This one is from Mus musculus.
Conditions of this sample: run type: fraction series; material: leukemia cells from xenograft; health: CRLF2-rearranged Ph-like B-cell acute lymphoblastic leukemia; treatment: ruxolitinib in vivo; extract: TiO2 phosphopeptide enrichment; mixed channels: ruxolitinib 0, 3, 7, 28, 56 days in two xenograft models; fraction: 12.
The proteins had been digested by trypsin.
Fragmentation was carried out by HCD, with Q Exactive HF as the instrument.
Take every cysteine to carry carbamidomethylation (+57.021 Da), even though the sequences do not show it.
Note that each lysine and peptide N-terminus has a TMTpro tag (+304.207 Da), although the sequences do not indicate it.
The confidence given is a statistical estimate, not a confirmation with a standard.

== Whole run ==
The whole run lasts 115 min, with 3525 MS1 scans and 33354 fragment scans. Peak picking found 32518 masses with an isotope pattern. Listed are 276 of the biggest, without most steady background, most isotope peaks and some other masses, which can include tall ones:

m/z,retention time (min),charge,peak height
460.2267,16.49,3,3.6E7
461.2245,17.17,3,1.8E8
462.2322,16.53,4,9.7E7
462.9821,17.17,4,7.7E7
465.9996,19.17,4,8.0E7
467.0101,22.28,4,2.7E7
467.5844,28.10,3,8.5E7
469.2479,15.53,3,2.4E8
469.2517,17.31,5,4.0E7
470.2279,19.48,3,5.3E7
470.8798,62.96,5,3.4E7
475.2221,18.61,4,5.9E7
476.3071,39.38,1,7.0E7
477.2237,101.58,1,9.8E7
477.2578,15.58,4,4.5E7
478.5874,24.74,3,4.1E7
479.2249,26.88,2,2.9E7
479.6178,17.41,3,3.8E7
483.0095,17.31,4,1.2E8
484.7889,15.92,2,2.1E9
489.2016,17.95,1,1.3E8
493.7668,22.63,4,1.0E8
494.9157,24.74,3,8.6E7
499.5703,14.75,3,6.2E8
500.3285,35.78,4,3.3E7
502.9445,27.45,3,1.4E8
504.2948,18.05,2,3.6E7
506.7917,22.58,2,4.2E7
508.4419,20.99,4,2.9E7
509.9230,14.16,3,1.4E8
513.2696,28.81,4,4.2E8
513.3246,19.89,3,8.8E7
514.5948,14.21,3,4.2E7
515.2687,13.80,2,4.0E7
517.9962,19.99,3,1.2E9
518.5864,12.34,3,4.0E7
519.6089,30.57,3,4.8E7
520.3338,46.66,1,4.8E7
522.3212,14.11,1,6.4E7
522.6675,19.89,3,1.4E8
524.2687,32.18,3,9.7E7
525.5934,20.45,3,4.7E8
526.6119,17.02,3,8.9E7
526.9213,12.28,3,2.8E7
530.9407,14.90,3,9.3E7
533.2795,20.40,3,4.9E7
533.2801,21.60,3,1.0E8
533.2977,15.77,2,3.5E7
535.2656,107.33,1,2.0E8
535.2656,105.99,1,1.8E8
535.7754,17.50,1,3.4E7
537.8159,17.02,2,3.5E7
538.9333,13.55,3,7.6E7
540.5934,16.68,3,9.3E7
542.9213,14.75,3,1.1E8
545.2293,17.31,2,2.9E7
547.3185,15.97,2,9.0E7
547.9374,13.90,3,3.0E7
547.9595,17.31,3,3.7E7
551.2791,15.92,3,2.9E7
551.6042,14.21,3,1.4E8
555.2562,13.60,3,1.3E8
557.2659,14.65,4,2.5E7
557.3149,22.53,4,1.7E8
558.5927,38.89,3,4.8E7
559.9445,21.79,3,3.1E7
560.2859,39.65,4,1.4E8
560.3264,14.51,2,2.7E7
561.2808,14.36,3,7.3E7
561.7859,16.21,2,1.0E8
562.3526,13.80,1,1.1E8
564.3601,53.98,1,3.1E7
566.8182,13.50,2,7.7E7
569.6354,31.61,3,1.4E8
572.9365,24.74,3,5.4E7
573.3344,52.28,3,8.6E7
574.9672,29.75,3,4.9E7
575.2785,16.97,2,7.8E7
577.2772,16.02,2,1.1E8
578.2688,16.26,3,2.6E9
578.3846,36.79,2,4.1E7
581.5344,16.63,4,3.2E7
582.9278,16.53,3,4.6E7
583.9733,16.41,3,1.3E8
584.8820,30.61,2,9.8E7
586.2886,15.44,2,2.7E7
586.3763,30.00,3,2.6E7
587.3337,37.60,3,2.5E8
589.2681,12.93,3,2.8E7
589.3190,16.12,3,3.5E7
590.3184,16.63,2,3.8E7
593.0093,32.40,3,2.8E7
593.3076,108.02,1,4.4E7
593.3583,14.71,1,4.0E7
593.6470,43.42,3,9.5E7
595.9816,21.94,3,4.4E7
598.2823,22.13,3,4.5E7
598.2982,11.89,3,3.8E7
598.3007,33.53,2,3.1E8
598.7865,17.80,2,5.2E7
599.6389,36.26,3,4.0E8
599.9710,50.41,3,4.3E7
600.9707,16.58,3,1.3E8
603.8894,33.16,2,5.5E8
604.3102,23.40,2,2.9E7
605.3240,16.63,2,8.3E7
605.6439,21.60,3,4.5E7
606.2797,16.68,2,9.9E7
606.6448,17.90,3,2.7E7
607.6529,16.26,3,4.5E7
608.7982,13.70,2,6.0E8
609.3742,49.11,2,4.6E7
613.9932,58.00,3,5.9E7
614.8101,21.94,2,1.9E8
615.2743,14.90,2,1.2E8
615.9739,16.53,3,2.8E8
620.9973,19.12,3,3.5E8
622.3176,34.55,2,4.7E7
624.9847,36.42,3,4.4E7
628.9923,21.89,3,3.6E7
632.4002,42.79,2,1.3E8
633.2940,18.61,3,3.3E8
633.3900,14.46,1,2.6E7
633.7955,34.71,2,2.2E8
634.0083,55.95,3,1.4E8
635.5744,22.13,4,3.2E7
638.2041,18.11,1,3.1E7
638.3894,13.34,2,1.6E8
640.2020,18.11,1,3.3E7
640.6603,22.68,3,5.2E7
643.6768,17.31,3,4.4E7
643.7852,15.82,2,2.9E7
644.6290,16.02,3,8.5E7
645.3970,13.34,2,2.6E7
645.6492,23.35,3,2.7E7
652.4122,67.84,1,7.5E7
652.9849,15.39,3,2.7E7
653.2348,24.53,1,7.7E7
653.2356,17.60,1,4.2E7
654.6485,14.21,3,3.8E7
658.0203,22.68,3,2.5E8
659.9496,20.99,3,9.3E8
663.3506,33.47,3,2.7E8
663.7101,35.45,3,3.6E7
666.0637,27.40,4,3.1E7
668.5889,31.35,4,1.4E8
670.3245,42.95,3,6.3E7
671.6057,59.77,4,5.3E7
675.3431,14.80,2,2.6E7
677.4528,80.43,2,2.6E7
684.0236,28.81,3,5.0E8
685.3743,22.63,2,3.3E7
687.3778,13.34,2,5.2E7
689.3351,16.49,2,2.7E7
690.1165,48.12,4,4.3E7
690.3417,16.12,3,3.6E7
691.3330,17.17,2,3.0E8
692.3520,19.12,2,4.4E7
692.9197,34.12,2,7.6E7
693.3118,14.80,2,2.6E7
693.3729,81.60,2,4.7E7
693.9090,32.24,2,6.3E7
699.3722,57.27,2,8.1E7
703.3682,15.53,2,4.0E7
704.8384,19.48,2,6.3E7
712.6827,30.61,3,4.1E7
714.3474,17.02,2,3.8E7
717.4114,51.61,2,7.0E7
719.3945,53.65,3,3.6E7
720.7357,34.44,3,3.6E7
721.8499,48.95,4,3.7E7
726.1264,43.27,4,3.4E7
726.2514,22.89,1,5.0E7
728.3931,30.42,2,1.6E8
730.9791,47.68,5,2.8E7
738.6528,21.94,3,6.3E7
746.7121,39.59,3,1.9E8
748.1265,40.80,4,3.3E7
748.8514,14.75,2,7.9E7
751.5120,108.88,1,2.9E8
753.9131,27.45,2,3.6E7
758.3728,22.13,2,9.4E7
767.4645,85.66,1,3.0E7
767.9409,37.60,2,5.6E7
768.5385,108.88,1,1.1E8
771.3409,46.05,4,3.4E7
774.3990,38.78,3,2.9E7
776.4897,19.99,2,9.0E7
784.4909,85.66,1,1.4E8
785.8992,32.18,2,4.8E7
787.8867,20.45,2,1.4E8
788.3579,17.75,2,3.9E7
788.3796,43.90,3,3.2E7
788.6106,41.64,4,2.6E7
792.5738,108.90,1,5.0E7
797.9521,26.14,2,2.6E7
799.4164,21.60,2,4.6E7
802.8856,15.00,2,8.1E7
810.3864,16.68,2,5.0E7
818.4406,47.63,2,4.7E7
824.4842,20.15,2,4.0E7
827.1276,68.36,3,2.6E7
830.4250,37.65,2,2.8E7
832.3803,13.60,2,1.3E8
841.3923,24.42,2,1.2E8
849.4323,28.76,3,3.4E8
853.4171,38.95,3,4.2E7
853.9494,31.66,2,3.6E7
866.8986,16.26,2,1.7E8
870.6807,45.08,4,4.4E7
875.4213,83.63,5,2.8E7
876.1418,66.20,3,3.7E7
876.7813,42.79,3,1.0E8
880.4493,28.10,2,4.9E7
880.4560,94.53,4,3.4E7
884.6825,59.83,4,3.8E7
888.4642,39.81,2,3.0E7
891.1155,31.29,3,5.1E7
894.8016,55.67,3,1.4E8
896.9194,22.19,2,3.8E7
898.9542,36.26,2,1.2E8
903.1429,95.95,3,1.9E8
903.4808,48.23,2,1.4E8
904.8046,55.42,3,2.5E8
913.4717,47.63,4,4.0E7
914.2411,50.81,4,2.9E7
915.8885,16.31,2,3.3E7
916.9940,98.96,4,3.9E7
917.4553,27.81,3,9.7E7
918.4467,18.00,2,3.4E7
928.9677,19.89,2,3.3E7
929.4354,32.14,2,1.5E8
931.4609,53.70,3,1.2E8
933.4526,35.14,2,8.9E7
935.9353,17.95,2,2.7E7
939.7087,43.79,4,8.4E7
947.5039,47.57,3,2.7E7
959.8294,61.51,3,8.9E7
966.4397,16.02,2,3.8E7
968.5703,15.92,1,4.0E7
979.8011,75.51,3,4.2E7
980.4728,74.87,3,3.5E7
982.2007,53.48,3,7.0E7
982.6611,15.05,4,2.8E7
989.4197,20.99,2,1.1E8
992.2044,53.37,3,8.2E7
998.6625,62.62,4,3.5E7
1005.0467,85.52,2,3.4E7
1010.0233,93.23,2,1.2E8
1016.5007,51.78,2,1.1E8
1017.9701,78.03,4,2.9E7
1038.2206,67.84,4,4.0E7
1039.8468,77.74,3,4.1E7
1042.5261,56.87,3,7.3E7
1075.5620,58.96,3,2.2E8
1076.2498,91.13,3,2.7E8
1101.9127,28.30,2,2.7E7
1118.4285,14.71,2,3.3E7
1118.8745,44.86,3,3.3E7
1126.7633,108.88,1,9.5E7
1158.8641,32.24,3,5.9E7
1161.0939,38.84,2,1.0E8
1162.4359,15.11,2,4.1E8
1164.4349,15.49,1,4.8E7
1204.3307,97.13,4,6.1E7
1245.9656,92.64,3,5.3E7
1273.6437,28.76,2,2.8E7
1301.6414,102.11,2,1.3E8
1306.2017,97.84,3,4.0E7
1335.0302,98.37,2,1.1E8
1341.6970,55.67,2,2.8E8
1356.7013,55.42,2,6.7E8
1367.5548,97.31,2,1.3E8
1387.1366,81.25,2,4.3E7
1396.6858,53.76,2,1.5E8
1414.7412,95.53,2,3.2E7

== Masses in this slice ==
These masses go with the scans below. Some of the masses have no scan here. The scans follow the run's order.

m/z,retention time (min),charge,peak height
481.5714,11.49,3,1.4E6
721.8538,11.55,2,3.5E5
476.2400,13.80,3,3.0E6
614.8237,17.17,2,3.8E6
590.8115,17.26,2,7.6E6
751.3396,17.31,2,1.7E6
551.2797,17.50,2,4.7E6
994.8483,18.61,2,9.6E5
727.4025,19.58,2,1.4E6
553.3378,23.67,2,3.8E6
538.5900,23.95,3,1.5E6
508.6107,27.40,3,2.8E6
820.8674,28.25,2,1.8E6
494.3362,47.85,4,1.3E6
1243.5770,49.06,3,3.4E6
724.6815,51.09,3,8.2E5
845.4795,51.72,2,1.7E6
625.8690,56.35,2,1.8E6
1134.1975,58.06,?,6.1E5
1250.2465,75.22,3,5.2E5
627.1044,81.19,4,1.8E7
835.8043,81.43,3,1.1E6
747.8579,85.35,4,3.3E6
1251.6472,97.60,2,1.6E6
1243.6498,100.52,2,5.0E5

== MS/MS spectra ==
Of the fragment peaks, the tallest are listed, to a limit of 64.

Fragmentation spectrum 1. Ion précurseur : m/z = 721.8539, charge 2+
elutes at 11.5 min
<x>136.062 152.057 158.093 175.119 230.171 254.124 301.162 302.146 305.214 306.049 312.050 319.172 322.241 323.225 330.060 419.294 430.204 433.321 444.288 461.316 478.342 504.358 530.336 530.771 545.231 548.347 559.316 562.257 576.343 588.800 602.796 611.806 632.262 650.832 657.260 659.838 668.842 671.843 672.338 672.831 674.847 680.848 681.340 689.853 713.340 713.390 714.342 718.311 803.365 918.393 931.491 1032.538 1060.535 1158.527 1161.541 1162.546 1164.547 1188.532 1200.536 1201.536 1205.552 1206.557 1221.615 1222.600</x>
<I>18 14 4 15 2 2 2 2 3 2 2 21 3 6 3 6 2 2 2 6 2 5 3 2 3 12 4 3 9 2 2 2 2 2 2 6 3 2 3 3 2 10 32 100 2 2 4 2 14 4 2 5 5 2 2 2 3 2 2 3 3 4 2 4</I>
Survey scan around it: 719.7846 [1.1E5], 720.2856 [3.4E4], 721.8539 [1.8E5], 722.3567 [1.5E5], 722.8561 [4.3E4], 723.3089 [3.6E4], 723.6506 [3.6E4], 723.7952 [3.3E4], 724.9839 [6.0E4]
Best match: RDM(ox)ASNEGSR [99%]
Assignments: 158.093 y1-NH3, 175.119 y1, 301.162 y3-H2O, 302.146 y3-NH3, 305.214 tag ion, 319.172 y3, 430.204 y4-H2O, 433.321 a1, 461.316 b1, 545.231 y5-NH3, 548.347 a2, 559.316 b2-NH3, 562.257 y5, 576.343 b2, 632.262 y6-NH3, 689.853 precursor-CH4SO^2, 713.340 precursor-NH3^2, 803.365 y8-CH4SO, 918.393 y9-CH4SO, 931.491 b6-CH4SO, 1060.535 b7-CH4SO

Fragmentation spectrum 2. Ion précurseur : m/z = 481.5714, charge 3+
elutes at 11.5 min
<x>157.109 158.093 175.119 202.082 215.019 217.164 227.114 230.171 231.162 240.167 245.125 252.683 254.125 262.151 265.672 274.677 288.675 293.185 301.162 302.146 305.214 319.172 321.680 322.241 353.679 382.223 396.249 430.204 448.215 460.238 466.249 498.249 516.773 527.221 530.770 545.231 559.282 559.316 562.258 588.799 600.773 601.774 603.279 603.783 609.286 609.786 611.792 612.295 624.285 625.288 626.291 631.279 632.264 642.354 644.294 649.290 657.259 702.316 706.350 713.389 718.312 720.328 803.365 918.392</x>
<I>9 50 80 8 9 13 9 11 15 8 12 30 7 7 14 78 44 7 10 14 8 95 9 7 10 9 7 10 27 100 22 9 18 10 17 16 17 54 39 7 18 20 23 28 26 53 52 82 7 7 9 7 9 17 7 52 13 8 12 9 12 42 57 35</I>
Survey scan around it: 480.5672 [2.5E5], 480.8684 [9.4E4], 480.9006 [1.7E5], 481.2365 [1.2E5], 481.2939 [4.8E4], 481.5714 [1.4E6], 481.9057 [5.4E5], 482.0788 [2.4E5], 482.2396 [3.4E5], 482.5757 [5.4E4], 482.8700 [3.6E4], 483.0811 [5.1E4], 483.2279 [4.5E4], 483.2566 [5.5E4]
Same neutral mass as scan 1, at another charge and at about the same time. Recurring here: scan 1's y1, y3 and y5.
Best match: RDM(ox)ASNEGSR [99%]
Assignments: 157.109 y1-H2O, 158.093 y1-NH3, 175.119 y1, 202.082 SN internal, 231.162 b1^2, 245.125 y2-NH3, 262.151 y2, 288.675 b2^2, 301.162 y3-H2O, 302.146 y3-NH3, 305.214 tag ion, 319.172 y3, 353.679 b3-NH3^2, 430.204 y4-H2O, 448.215 y4, 460.238 precursor-CH4SO^3, 498.249 b6^2, 545.231 y5-NH3, 559.316 b2-NH3, 562.258 y5, 631.279 y6-H2O, 632.264 y6-NH3, 649.290 y6, 702.316 y7-H2O, 706.350 b3-NH3, 720.328 y7, 803.365 y8-CH4SO, 918.392 y9-CH4SO

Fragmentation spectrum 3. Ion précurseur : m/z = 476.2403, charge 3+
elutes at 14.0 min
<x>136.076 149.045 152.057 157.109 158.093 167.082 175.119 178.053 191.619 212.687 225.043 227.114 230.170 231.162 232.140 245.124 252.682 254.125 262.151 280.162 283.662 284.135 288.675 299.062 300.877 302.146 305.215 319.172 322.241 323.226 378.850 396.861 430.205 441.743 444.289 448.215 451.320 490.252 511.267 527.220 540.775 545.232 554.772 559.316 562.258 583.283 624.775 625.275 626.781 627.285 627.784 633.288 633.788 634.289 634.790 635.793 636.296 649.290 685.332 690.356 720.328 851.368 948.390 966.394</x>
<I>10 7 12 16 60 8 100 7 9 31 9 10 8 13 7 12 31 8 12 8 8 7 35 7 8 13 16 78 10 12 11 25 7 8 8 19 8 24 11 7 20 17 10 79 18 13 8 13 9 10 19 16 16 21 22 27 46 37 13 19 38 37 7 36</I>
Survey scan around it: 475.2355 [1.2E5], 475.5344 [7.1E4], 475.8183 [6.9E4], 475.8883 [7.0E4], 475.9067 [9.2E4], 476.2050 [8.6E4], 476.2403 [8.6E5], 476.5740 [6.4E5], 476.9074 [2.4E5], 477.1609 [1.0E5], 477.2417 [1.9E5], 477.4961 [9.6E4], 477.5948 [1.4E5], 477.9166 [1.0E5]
Compared with scan 2, this peptide measures about 15.99 Da lighter. Recurring here: that scan's b2^2, y1, y2, y3, y4, y5, y6 and y7. Shifted by that mass, divided by the ion's charge: that scan's b6^2 to 490.252.
Best match: RDMASNEGSR [99%]
Assignments: 157.109 y1-H2O, 158.093 y1-NH3, 175.119 y1, 231.162 b1^2, 245.124 y2-NH3, 262.151 y2, 280.162 b2-NH3^2, 288.675 b2^2, 302.146 y3-NH3, 305.215 tag ion, 319.172 y3, 430.205 y4-H2O, 448.215 y4, 490.252 b6^2, 545.232 y5-NH3, 554.772 b7^2, 559.316 b2-NH3, 562.258 y5, 583.283 b8^2, 649.290 y6, 690.356 b3-NH3, 720.328 y7, 851.368 y8, 948.390 y9-H2O, 966.394 y9

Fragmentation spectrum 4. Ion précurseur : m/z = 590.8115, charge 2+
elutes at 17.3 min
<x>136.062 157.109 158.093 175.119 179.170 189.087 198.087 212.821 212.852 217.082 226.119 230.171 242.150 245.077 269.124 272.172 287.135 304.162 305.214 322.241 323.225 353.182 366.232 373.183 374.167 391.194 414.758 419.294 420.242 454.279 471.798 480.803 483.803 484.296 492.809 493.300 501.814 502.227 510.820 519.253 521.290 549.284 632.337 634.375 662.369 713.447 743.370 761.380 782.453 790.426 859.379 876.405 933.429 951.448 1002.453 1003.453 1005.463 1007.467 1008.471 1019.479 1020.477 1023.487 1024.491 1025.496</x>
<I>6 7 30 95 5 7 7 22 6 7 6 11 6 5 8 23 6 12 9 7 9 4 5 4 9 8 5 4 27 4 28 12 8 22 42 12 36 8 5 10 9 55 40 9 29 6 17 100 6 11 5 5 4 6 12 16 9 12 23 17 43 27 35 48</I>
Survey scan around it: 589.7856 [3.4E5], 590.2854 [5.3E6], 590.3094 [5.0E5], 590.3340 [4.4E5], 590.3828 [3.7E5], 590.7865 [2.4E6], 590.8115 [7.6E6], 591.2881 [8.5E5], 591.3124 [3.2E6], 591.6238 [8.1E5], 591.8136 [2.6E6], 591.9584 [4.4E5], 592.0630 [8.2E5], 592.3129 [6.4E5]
Best match: DELQSER [99%]
Assignments: 157.109 y1-H2O, 158.093 y1-NH3, 175.119 y1, 189.087 SE-CO internal, 217.082 SE internal, 242.150 LQ internal, 287.135 y2-NH3, 304.162 y2, 305.214 tag ion, 373.183 y3-H2O, 374.167 y3-NH3, 391.194 y3, 420.242 b1, 502.227 y4-NH3, 519.253 y4, 521.290 a2, 549.284 b2, 632.337 y5, 634.375 a3, 662.369 b3, 743.370 y6-H2O, 761.380 y6, 790.426 b4

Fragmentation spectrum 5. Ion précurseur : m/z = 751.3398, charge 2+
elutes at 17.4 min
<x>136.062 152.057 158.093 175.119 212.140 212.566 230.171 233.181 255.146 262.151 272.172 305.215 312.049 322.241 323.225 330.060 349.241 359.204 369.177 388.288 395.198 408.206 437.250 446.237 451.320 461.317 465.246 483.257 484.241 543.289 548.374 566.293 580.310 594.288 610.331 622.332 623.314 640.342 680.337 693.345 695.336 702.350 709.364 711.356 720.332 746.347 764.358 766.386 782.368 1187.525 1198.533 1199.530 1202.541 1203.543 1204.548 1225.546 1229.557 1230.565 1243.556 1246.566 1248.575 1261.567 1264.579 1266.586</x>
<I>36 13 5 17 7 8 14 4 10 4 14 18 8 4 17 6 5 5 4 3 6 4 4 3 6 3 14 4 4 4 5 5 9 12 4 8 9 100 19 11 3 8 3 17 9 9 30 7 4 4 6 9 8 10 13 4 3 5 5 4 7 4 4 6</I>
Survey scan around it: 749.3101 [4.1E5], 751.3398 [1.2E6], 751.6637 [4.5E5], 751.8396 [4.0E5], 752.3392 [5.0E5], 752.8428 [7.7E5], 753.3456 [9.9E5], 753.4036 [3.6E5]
Best match: CETS(ph)PPSSPR [99%]
Assignments: 158.093 y1-NH3, 175.119 y1, 255.146 y2-NH3, 272.172 y2, 305.215 tag ion, 359.204 y3, 369.177 PPSS internal, 437.250 a1, 446.237 y4, 465.246 b1, 543.289 y5, 566.293 a2, 594.288 b2, 622.332 y6-H2O, 623.314 y6-NH3, 640.342 y6, 695.336 b3, 702.350 precursor-H3PO4^2, 709.364 y7-H3PO4, 764.358 b4-H3PO4

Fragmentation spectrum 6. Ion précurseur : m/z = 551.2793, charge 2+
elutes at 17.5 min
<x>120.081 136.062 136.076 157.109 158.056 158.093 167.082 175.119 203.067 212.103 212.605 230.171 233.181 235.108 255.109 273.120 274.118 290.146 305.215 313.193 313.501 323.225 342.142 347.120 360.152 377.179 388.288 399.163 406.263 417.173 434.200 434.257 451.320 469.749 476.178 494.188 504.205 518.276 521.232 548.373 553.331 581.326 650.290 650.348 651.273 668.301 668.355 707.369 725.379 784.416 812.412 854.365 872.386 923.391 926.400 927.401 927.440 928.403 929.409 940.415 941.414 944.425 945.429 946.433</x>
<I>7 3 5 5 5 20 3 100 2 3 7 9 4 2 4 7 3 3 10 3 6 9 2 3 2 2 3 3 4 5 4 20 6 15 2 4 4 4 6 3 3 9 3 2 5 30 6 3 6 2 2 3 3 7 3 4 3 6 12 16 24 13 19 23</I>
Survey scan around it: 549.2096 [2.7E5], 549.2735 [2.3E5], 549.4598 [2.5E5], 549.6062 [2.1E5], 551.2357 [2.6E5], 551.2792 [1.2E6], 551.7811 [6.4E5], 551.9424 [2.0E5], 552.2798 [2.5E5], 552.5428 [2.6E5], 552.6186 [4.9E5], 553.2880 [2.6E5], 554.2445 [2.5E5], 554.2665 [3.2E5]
Best match: EFSGSDR [99%]
Assignments: 120.081 immonium F, 157.109 y1-H2O, 158.093 y1-NH3, 175.119 y1, 203.067 SD internal, 235.108 FS internal, 273.120 y2-NH3, 290.146 y2, 305.215 tag ion, 347.120 SGSD internal, 360.152 y3-NH3, 377.179 y3, 406.263 a1, 417.173 y4-NH3, 434.200 y4, 434.257 b1, 504.205 y5-NH3, 521.232 y5, 553.331 a2, 581.326 b2, 650.290 y6-H2O, 650.348 b3-H2O, 651.273 y6-NH3, 668.301 y6, 668.355 b3, 707.369 b4-H2O, 725.379 b4, 784.416 a5, 812.412 b5, 927.440 b6

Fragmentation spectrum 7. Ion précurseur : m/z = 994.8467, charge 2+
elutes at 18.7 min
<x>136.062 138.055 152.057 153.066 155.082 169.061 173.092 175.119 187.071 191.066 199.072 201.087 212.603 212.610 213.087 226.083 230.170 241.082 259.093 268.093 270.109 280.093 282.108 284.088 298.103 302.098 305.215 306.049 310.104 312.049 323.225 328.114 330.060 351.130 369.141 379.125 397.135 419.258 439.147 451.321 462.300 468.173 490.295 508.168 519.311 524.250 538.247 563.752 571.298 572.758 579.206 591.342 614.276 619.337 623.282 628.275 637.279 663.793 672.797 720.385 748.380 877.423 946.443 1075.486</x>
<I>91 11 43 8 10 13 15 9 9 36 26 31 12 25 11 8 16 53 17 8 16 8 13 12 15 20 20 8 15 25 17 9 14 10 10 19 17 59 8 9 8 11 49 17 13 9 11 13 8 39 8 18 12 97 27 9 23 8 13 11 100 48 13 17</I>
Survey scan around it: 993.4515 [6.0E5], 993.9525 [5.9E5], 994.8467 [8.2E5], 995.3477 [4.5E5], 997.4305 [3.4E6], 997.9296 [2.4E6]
Best match: NAEEES(ph)ES(ph)EAEEGD [99%]
Assignments: 191.066 y2, 302.098 y3-H2O, 305.215 tag ion, 419.258 b1, 462.300 a2, 490.295 b2, 591.342 a3, 619.337 b3, 720.385 a4, 748.380 b4, 877.423 b5, 946.443 b6-H3PO4, 1075.486 b7-H3PO4

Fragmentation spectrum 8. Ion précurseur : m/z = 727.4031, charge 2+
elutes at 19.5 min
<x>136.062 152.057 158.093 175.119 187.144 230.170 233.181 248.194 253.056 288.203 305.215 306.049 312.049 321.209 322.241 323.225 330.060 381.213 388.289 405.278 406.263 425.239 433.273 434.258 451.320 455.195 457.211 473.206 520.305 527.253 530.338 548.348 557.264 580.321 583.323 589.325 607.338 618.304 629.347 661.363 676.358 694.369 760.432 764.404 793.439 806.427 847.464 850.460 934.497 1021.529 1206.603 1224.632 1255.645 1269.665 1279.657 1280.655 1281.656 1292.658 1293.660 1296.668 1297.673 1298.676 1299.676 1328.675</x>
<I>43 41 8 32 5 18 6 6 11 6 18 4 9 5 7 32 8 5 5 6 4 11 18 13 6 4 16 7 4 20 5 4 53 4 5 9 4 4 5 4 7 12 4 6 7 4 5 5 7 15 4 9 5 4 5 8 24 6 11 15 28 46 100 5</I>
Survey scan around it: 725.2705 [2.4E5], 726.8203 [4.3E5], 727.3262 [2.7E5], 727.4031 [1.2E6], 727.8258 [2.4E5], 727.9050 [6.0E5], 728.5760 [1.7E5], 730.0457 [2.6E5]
Best match: QSSSVGSQTLR [99%]
Assignments: 158.093 y1-NH3, 175.119 y1, 288.203 y2, 305.215 tag ion, 405.278 a1, 433.273 b1, 520.305 b2, 589.325 b3-H2O, 607.338 b3, 661.363 y6, 676.358 b4-H2O, 694.369 b4, 760.432 y7, 793.439 b5, 847.464 y8, 850.460 b6, 934.497 y9, 1021.529 y10

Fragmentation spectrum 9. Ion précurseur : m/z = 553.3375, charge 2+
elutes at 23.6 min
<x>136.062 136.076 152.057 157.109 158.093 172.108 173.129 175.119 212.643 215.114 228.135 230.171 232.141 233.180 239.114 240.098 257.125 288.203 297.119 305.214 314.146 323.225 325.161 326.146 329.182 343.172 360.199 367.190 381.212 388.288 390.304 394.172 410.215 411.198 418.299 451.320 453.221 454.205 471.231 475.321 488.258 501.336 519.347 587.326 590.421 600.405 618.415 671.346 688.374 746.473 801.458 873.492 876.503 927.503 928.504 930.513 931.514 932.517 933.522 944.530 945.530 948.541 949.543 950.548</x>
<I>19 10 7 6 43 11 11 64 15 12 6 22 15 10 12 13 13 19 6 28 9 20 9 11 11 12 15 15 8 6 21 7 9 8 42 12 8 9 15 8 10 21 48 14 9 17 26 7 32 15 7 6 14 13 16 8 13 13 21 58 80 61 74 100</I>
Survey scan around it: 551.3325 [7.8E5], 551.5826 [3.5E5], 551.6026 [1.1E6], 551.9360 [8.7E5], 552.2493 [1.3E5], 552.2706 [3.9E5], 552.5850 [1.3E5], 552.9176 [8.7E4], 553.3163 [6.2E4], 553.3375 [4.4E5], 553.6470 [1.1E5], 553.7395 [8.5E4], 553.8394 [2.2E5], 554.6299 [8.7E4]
Best match: ITVQQGR [99%]
Assignments: 157.109 y1-H2O, 158.093 y1-NH3, 175.119 y1, 215.114 y2-NH3, 232.141 y2, 305.214 tag ion, 314.146 QQG internal, 329.182 TVQ internal, 343.172 y3-NH3, 360.199 y3, 390.304 a1, 418.299 b1, 471.231 y4-NH3, 488.258 y4, 501.336 b2-H2O, 519.347 b2, 587.326 y5, 590.421 a3, 600.405 b3-H2O, 618.415 b3, 671.346 y6-NH3, 688.374 y6, 746.473 b4

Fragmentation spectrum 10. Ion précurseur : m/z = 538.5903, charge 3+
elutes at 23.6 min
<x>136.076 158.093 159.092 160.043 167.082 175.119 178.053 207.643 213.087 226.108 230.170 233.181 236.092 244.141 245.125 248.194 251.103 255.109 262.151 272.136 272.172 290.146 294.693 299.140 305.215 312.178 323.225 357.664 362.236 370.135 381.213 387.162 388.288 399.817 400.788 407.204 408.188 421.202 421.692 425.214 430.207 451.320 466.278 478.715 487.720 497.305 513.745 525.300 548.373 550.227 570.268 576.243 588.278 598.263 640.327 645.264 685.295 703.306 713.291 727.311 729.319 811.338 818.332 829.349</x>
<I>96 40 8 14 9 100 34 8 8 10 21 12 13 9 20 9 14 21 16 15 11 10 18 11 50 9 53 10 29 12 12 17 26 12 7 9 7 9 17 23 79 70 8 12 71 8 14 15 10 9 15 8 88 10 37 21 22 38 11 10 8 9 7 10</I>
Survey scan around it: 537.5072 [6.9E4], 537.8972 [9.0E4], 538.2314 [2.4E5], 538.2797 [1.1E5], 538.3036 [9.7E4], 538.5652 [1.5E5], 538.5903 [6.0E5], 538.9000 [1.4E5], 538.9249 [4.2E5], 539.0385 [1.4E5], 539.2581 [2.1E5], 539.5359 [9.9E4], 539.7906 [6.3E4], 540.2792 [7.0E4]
Best match: GYDDRDYYSR [99%]
Assignments: 136.076 immonium Y, 158.093 y1-NH3, 175.119 y1, 244.141 y2-H2O, 245.125 y2-NH3, 251.103 YS internal, 262.151 y2, 272.136 DR internal, 305.215 tag ion, 362.236 b1, 387.162 DDR internal, 407.204 y3-H2O, 408.188 y3-NH3, 421.202 y6-H2O^2, 421.692 y6-NH3^2, 425.214 y3, 430.207 y6^2, 478.715 y7-H2O^2, 487.720 y7^2, 497.305 a2, 513.745 b6^2, 525.300 b2, 550.227 YDDR internal, 570.268 y4-H2O, 588.278 y4, 598.263 RDYY internal, 640.327 b3, 685.295 y5-H2O, 703.306 y5

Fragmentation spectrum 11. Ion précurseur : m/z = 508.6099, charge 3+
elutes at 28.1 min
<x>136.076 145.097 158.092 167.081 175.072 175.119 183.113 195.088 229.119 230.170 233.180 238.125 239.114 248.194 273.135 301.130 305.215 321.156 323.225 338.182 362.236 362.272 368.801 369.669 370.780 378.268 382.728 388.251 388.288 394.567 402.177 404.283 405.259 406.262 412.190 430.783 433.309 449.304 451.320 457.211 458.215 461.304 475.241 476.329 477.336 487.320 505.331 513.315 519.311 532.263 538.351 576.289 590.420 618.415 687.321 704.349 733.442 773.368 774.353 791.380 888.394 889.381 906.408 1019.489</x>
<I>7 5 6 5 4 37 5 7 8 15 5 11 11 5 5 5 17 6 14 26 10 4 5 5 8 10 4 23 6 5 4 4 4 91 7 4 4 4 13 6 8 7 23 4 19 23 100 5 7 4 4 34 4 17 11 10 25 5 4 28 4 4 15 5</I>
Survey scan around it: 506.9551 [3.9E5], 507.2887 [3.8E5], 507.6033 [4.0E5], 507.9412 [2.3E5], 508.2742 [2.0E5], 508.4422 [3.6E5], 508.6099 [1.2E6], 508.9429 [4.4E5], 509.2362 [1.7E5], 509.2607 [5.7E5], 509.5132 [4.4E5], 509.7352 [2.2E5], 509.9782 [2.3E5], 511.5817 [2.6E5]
Best match: TVIDSQTHYR [99%]
Assignments: 136.076 immonium Y, 158.092 y1-NH3, 175.119 y1, 229.119 ID internal, 238.125 y3^2, 239.114 TH internal, 273.135 HY-CO internal, 301.130 HY internal, 305.215 tag ion, 321.156 y2-NH3, 338.182 y2, 378.268 a1, 402.177 THY internal, 406.262 b1, 458.215 y3-NH3, 475.241 y3, 477.336 a2, 487.320 b2-H2O, 505.331 b2, 576.289 y4, 590.420 a3, 618.415 b3, 687.321 y5-NH3, 704.349 y5, 733.442 b4, 773.368 y6-H2O, 774.353 y6-NH3, 791.380 y6, 888.394 y7-H2O, 889.381 y7-NH3, 906.408 y7, 1019.489 y8

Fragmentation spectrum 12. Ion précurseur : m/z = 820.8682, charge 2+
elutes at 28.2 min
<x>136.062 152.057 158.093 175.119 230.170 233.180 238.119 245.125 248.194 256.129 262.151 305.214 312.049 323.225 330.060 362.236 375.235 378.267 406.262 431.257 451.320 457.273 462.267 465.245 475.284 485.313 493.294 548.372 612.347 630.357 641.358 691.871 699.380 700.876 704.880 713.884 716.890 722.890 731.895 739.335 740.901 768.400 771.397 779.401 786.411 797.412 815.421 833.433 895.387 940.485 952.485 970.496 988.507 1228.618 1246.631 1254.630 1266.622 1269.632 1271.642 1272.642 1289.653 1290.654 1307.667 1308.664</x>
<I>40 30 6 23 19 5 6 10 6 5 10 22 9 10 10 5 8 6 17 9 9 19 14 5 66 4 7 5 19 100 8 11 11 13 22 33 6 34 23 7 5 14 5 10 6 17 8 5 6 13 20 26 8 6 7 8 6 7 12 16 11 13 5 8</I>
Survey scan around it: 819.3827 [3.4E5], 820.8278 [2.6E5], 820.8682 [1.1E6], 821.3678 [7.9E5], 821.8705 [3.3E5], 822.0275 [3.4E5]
Best match: TS(ph)PSSS(ph)PASLSR [90%]
Assignments: 158.093 y1-NH3, 175.119 y1, 238.119 PAS-H2O internal, 245.125 y2-NH3, 256.129 PAS internal, 262.151 y2, 305.214 tag ion, 375.235 y3, 378.267 a1, 406.262 b1, 462.267 y4, 475.284 b2-H3PO4, 612.347 y6-H2O, 630.357 y6, 699.380 y7-H3PO4, 739.335 b4-H2O, 786.411 y8-H3PO4, 970.496 y10-H3PO4

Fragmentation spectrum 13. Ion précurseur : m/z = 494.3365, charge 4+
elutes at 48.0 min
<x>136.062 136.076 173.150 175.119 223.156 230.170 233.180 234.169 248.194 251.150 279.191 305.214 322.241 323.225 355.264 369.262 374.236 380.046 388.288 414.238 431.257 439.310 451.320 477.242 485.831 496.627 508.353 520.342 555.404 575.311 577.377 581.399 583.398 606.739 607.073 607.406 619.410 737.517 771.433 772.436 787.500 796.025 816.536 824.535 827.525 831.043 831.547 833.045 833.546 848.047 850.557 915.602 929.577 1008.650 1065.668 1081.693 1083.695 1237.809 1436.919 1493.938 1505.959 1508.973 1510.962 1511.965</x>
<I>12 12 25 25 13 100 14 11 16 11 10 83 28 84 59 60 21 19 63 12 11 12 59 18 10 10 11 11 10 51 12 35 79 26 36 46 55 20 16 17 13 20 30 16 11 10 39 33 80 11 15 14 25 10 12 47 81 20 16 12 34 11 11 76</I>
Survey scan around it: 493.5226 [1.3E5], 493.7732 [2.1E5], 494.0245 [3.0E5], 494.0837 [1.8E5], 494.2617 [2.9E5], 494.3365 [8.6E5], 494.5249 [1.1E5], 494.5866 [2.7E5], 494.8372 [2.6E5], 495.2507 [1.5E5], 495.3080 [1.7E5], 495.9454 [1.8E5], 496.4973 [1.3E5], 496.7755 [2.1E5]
Best match: KPAVSKK [90%]
Assignments: 305.214 tag ion, 369.262 b1^2, 451.320 y1, 485.831 y3^2, 619.410 y6^2, 737.517 b1, 1237.809 y6

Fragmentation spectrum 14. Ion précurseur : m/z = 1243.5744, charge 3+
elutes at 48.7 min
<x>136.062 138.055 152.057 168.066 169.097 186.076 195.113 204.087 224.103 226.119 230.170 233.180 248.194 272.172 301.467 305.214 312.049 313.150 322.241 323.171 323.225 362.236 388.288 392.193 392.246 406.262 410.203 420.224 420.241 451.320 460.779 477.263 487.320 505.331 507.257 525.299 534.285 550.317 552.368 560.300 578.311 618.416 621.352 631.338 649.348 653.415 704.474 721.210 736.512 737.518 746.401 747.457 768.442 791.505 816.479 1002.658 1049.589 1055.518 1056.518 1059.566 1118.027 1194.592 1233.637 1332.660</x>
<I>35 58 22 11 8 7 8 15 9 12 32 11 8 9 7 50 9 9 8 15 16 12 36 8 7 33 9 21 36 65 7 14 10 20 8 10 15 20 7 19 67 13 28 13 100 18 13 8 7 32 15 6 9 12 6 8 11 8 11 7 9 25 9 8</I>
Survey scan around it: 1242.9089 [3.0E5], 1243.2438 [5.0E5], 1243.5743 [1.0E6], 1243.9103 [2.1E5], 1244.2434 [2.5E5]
Best match: DGTAPPPQS(ph)PSSPGSGQDEDWSDEESPRK [50%]; alternatively DGTAPPPQSPSSPGSGQDEDWS(ph)DEESPRK [15%]; alternatively DGTAPPPQSPSS(ph)PGSGQDEDWSDEESPRK [10%]; alternatively DGTAPPPQSPS(ph)SPGSGQDEDWSDEESPRK [5%]
The fragments leave the site open.
Assignments (best match): 305.214 tag ion, 323.171 PPQ internal, 392.246 a1, 420.224 PPPQ internal, 420.241 b1, 451.320 y1, 460.779 y5^2, 477.263 b2, 525.299 y6^2, 550.317 a3, 560.300 b3-H2O, 578.311 b3, 621.352 a4, 631.338 b4-H2O, 649.348 b4, 704.474 y3, 746.401 b5, 791.505 y4, 1049.589 y6, 1233.637 y8-H2O

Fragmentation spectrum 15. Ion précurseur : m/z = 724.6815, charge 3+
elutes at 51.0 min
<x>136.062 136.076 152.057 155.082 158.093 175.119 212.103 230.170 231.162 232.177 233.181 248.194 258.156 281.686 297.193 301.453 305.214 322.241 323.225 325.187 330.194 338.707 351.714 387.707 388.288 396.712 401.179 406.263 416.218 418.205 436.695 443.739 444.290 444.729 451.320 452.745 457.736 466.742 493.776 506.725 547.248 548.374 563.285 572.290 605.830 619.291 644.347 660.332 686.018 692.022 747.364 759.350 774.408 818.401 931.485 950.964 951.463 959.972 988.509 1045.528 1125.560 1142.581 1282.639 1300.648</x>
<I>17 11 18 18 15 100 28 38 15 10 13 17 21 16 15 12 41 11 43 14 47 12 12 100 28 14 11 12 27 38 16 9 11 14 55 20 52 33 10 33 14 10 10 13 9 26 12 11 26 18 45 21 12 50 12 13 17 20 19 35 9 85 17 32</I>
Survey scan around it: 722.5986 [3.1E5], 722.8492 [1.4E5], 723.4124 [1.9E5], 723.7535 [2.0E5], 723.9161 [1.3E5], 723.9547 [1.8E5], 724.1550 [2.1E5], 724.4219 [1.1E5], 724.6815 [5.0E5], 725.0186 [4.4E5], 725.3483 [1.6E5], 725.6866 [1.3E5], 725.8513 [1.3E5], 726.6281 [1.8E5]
Best match: RES(ph)DGTPGGLASLENER [99%]
Assignments: 155.082 PG internal, 158.093 y1-NH3, 175.119 y1, 212.103 PGG internal, 231.162 b1^2, 305.214 tag ion, 325.187 PGGL internal, 330.194 b3-H3PO4^2, 387.707 b4-H3PO4^2, 401.179 y3-NH3, 416.218 b5-H3PO4^2, 418.205 y3, 436.695 b4^2, 457.736 y8-NH3^2, 466.742 b6-H3PO4^2, 506.725 b6-H2O^2, 547.248 y4, 563.285 y11-NH3^2, 572.290 b9-H3PO4^2, 660.332 y5, 692.022 precursor-H3PO4^3, 747.364 y6, 774.408 b4-H3PO4, 818.401 y7, 931.485 y8, 988.509 y9, 1045.528 y10, 1125.560 y11-NH3, 1142.581 y11, 1282.639 y13-H2O, 1300.648 y13

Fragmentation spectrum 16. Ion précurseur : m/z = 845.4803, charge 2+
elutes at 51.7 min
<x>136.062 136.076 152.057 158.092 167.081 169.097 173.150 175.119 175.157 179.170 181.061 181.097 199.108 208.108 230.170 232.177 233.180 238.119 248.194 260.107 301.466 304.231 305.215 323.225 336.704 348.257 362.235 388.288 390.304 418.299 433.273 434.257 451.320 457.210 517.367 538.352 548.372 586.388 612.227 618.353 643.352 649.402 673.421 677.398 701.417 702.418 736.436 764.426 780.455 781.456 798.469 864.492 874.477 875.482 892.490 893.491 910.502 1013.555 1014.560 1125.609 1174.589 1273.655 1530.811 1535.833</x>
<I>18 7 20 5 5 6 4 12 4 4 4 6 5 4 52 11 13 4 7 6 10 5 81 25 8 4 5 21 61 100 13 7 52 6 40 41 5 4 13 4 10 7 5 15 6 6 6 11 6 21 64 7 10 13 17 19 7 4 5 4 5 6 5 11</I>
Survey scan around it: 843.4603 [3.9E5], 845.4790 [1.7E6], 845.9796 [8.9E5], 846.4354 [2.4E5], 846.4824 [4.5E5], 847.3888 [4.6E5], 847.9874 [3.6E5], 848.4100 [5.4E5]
Best match: IVCSQPYSK [99%]
Assignments: 136.076 immonium Y, 260.107 VC internal, 305.215 tag ion, 390.304 a1, 418.299 b1, 451.320 y1, 517.367 b2, 538.352 y2, 649.402 a3, 677.398 b3, 701.417 y3, 736.436 a4, 764.426 b4, 780.455 y4-H2O, 798.469 y4, 864.492 a5, 874.477 b5-H2O, 892.490 b5, 893.491 b5+i, 1013.555 y6, 1014.560 y6+i

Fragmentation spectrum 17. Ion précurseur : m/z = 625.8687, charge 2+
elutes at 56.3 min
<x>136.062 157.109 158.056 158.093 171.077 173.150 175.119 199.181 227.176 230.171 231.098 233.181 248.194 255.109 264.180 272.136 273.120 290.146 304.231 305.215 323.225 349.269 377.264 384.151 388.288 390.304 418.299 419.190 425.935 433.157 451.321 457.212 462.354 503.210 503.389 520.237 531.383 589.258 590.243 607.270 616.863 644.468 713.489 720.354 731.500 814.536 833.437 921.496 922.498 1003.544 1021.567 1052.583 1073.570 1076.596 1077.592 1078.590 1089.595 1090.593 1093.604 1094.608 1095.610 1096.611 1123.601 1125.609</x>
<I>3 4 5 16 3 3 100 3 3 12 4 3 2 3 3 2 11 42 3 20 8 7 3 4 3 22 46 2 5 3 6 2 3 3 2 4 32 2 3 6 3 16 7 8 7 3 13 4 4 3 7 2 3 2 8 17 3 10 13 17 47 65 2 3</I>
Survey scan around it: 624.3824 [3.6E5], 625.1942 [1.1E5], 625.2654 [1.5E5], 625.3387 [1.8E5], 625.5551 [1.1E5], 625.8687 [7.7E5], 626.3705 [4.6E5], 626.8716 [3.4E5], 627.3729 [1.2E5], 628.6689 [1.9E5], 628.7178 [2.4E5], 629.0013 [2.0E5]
Best match: IILSTEDR [99%]
Assignments: 157.109 y1-H2O, 158.093 y1-NH3, 175.119 y1, 199.181 IL-CO internal, 227.176 IL internal, 231.098 TE internal, 272.136 y2-H2O, 273.120 y2-NH3, 290.146 y2, 305.215 tag ion, 390.304 a1, 418.299 b1, 419.190 y3, 433.157 STED internal, 503.210 y4-NH3, 503.389 a2, 520.237 y4, 531.383 b2, 589.258 y5-H2O, 590.243 y5-NH3, 607.270 y5, 616.863 precursor-H2O^2, 644.468 b3, 713.489 b4-H2O, 720.354 y6, 731.500 b4, 814.536 b5-H2O, 833.437 y7

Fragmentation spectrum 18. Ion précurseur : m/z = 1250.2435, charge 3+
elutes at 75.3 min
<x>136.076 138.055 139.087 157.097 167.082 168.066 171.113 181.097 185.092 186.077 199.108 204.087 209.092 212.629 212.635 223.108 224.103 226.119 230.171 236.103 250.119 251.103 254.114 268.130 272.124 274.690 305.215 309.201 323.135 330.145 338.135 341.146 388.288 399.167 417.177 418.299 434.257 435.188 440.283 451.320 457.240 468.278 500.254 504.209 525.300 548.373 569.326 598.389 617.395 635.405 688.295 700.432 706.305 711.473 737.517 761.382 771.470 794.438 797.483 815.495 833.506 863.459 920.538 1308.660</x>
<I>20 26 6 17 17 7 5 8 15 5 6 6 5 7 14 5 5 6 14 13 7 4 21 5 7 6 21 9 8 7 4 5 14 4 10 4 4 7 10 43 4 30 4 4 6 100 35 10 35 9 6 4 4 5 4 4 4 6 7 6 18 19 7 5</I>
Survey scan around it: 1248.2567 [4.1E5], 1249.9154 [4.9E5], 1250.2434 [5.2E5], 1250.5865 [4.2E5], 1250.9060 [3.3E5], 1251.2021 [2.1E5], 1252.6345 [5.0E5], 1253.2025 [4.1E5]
Best match: YTPQS(ph)PTY(ph)TPSSPSYSPSSPSYSPTSPK with an M+2 precursor [35%]; alternatively YTPQS(ph)PT(ph)YTPSSPSYSPSSPSYSPTSPK with an M+2 precursor [20%]
The fragments leave the site open.
Assignments (best match): 136.076 immonium Y, 157.097 PS-CO internal, 167.082 PS-H2O internal, 171.113 TP-CO internal, 181.097 TP-H2O internal, 185.092 PS internal, 199.108 TP internal, 223.108 SY-CO internal, 226.119 PQ internal, 251.103 SY internal, 254.114 PSS-H2O internal, 272.124 PSS internal, 274.690 y2^2, 305.215 tag ion, 309.201 y3-H2O^2, 338.135 SYS internal, 435.188 SPSY internal, 440.283 a1, 451.320 y1, 468.278 b1, 548.373 y2, 569.326 b2, 617.395 y3-H2O, 635.405 y3, 794.438 b4, 815.495 y5-H2O, 833.506 y5, 863.459 b5-H3PO4, 920.538 y6

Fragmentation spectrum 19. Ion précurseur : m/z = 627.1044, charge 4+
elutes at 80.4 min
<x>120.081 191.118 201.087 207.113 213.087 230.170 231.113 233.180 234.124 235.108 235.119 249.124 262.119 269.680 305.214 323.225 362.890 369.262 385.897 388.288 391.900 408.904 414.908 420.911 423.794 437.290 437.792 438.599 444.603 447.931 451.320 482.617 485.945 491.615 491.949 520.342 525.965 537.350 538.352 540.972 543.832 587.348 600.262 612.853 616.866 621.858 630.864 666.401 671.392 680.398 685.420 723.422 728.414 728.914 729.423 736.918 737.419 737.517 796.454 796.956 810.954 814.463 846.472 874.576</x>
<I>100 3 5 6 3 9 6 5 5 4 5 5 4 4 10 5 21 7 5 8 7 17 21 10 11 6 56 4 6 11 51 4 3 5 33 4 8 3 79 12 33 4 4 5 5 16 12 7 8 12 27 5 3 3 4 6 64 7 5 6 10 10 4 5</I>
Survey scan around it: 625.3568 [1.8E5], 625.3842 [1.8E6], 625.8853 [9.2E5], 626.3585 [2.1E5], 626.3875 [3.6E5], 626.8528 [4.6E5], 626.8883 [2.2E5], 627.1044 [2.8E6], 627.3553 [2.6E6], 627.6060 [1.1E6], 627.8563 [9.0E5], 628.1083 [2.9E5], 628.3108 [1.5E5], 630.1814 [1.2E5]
Best match: KHPDSSVNFAEFSK [99%]
Assignments: 120.081 immonium F, 201.087 AE internal, 207.113 FS-CO internal, 213.087 PD internal, 234.124 NF-CO internal, 235.108 FS internal, 235.119 HP internal, 262.119 NF internal, 269.680 y2^2, 305.214 tag ion, 362.890 b4^3, 369.262 b1^2, 391.900 b5^3, 420.911 b6^3, 437.792 b2^2, 451.320 y1, 491.949 b8^3, 520.342 y2-H2O, 538.352 y2, 540.972 b9^3, 543.832 b4^2, 587.348 b5^2, 600.262 PDSSVN internal, 621.858 b6-H2O^2, 630.864 b6^2, 671.392 b7-H2O^2, 680.398 b7^2, 685.420 y3, 728.414 b8-H2O^2, 728.914 b8-H2O^2+i, 737.419 b8^2, 737.517 b1, 796.454 y4-H2O, 810.954 b9^2, 814.463 y4, 846.472 b10^2, 874.576 b2

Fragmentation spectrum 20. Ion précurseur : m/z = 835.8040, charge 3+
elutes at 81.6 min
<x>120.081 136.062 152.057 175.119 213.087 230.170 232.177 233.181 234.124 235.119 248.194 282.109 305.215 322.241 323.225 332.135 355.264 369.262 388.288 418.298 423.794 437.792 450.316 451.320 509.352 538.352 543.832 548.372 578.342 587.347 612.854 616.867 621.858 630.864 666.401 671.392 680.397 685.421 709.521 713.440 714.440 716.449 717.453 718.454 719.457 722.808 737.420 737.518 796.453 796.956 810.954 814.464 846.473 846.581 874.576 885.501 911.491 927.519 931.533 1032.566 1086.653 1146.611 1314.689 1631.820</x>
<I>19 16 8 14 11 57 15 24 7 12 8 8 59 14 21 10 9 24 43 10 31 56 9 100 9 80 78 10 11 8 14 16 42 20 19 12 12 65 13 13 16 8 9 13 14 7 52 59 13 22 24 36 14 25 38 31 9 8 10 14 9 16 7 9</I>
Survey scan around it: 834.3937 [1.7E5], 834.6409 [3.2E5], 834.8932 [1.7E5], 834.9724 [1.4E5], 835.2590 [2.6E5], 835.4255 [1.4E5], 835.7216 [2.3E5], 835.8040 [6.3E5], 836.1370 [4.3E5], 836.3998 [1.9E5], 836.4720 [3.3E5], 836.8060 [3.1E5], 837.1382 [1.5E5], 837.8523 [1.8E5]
The same neutral mass as scan 19, at another charge. Recurring here: scan 19's b7^2, b8^2, b9^2, b10^2, y1, y2, y3 and y4.
Best match: KHPDSSVNFAEFSK [99%]
Assignments: 120.081 immonium F, 213.087 PD internal, 235.119 HP internal, 305.215 tag ion, 369.262 b1^2, 437.792 b2^2, 451.320 y1, 538.352 y2, 543.832 b4^2, 578.342 b5-H2O^2, 587.347 b5^2, 621.858 b6-H2O^2, 630.864 b6^2, 671.392 b7-H2O^2, 680.397 b7^2, 685.421 y3, 709.521 a1, 737.420 b8^2, 737.518 b1, 796.453 y4-H2O, 810.954 b9^2, 814.464 y4, 846.473 b10^2, 846.581 a2, 874.576 b2, 885.501 y5, 1032.566 y6, 1086.653 b4, 1146.611 y7, 1631.820 y12

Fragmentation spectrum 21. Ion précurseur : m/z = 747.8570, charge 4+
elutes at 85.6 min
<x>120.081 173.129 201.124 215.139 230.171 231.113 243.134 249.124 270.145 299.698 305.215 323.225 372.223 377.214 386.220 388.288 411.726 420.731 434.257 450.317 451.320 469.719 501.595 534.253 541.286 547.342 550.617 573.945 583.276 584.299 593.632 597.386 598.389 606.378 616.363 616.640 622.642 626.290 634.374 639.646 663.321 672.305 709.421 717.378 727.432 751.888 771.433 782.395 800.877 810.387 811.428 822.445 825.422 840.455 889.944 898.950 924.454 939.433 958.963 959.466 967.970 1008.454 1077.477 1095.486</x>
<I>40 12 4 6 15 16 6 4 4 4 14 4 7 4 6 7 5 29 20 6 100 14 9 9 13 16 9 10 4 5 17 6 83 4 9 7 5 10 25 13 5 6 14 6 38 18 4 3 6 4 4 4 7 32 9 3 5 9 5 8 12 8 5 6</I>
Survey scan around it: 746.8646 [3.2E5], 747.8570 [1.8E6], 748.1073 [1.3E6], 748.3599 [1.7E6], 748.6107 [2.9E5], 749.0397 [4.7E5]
Best match: ELSHS(ph)PPRENS(ph)FESSLEFK [50%]; alternatively ELSHS(ph)PPRENSFES(ph)SLEFK [30%]; alternatively ELSHS(ph)PPRENSFESS(ph)LEFK [20%]
The fragments leave the site open.
Assignments (best match): 120.081 immonium F, 173.129 LS-CO internal, 201.124 LS internal, 215.139 LE-CO internal, 243.134 LE internal, 299.698 y2^2, 305.215 tag ion, 377.214 b4-H2O^2, 386.220 b4^2, 420.731 b5-H3PO4^2, 434.257 b1, 451.320 y1, 469.719 b5^2, 547.342 b2, 598.389 y2, 606.378 a3, 616.363 b3-H2O, 634.374 b3, 709.421 y3-H2O, 717.378 b10-H3PO4^2, 727.432 y3, 771.433 b4, 800.877 b11-H3PO4^2, 840.455 b5-H3PO4

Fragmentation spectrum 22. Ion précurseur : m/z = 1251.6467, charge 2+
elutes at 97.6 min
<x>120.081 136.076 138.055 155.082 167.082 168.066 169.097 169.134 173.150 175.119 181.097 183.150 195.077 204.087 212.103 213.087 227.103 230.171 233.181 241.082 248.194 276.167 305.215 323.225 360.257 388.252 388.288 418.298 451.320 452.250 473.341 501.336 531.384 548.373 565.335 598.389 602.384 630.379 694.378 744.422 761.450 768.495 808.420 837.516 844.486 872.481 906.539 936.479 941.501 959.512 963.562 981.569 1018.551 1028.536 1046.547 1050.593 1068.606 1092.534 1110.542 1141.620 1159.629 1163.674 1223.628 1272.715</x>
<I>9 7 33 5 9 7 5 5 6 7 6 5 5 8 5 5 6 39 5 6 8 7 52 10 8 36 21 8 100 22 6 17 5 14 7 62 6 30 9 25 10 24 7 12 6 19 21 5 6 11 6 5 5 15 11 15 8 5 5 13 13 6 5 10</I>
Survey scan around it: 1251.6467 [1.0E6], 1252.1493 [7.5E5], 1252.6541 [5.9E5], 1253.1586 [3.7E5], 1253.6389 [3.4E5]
Best match: M(ox)LENQSSLLSGSS(ph)GIFK [85%]; alternatively M(ox)LENQSSLLSGS(ph)SGIFK [10%]
The fragments leave the site open.
Assignments (best match): 120.081 immonium F, 305.215 tag ion, 451.320 y1, 452.250 b1, 501.336 b2-CH4SO, 565.335 b2, 598.389 y2, 630.379 b3-CH4SO, 694.378 b3, 744.422 b4-CH4SO, 768.495 y4, 808.420 b4, 837.516 y5-H3PO4, 872.481 b5-CH4SO, 936.479 b5, 959.512 b6-CH4SO, 981.569 y7-H3PO4, 1046.547 b7-CH4SO, 1068.606 y8-H3PO4, 1092.534 b7-H2O, 1110.542 b7, 1159.629 b8-CH4SO, 1223.628 b8, 1272.715 b9-CH4SO

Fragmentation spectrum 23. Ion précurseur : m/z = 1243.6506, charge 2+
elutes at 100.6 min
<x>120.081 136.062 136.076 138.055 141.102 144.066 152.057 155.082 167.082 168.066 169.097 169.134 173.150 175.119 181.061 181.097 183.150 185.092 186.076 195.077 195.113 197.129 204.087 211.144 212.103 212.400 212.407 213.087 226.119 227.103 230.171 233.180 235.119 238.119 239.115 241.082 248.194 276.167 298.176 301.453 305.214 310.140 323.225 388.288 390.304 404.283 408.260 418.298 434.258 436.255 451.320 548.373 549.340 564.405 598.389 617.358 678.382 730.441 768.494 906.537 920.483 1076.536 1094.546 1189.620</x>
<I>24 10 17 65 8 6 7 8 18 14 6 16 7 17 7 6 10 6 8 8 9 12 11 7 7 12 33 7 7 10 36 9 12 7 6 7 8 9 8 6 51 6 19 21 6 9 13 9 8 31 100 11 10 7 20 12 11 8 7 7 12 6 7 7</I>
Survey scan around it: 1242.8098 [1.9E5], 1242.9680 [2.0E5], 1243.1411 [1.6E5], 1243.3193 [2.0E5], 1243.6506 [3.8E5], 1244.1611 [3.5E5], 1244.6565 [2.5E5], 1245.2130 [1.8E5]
Against scan 22, this peptide measures about 15.99 Da lighter. Recurring here: that scan's y1, y2 and y4. Moved by the same mass: that scan's b1 to 436.255, b2 to 549.340, b3 to 678.382, b5 to 920.483, b7 to 1094.546.
Best match: MLENQSSLLS(ph)GSSGIFK [50%]; alternatively MLENQSSLLSGSS(ph)GIFK [15%]; alternatively MLENQSSLLSGS(ph)SGIFK [15%]; alternatively MLENQS(ph)SLLSGSSGIFK [10%]
The fragments leave the site open.
Assignments (best match): 120.081 immonium F, 305.214 tag ion, 408.260 a1, 436.255 b1, 451.320 y1, 549.340 b2, 598.389 y2, 678.382 b3, 768.494 y4, 920.483 b5, 1076.536 b7-H2O, 1094.546 b7, 1189.620 b8-H2O

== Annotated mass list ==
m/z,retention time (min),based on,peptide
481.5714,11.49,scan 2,RDM(ox)ASNEGSR
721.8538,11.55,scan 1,RDM(ox)ASNEGSR
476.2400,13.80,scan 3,RDMASNEGSR
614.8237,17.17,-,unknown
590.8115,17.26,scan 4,DELQSER
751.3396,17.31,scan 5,CETS(ph)PPSSPR
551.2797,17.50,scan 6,EFSGSDR
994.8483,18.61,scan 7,NAEEES(ph)ES(ph)EAEEGD
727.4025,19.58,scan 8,QSSSVGSQTLR
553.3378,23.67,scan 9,ITVQQGR
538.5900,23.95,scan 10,GYDDRDYYSR
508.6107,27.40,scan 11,TVIDSQTHYR
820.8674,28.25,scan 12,TS(ph)PSSS(ph)PASLSR
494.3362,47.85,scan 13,KPAVSKK
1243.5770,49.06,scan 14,DGTAPPPQS(ph)PSSPGSGQDEDWSDEESPRK (site uncertain)
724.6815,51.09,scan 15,RES(ph)DGTPGGLASLENER
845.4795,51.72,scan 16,IVCSQPYSK
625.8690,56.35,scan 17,IILSTEDR
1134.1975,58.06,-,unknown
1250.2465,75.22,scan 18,YTPQS(ph)PTY(ph)TPSSPSYSPSSPSYSPTSPK with an M+2 precursor (only a guess)
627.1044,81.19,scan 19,KHPDSSVNFAEFSK
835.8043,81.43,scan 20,KHPDSSVNFAEFSK
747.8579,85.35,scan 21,ELSHS(ph)PPRENS(ph)FESSLEFK (site uncertain)
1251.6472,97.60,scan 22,M(ox)LENQSSLLSGSS(ph)GIFK (site uncertain)
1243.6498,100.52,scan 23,MLENQSSLLS(ph)GSSGIFK (site uncertain)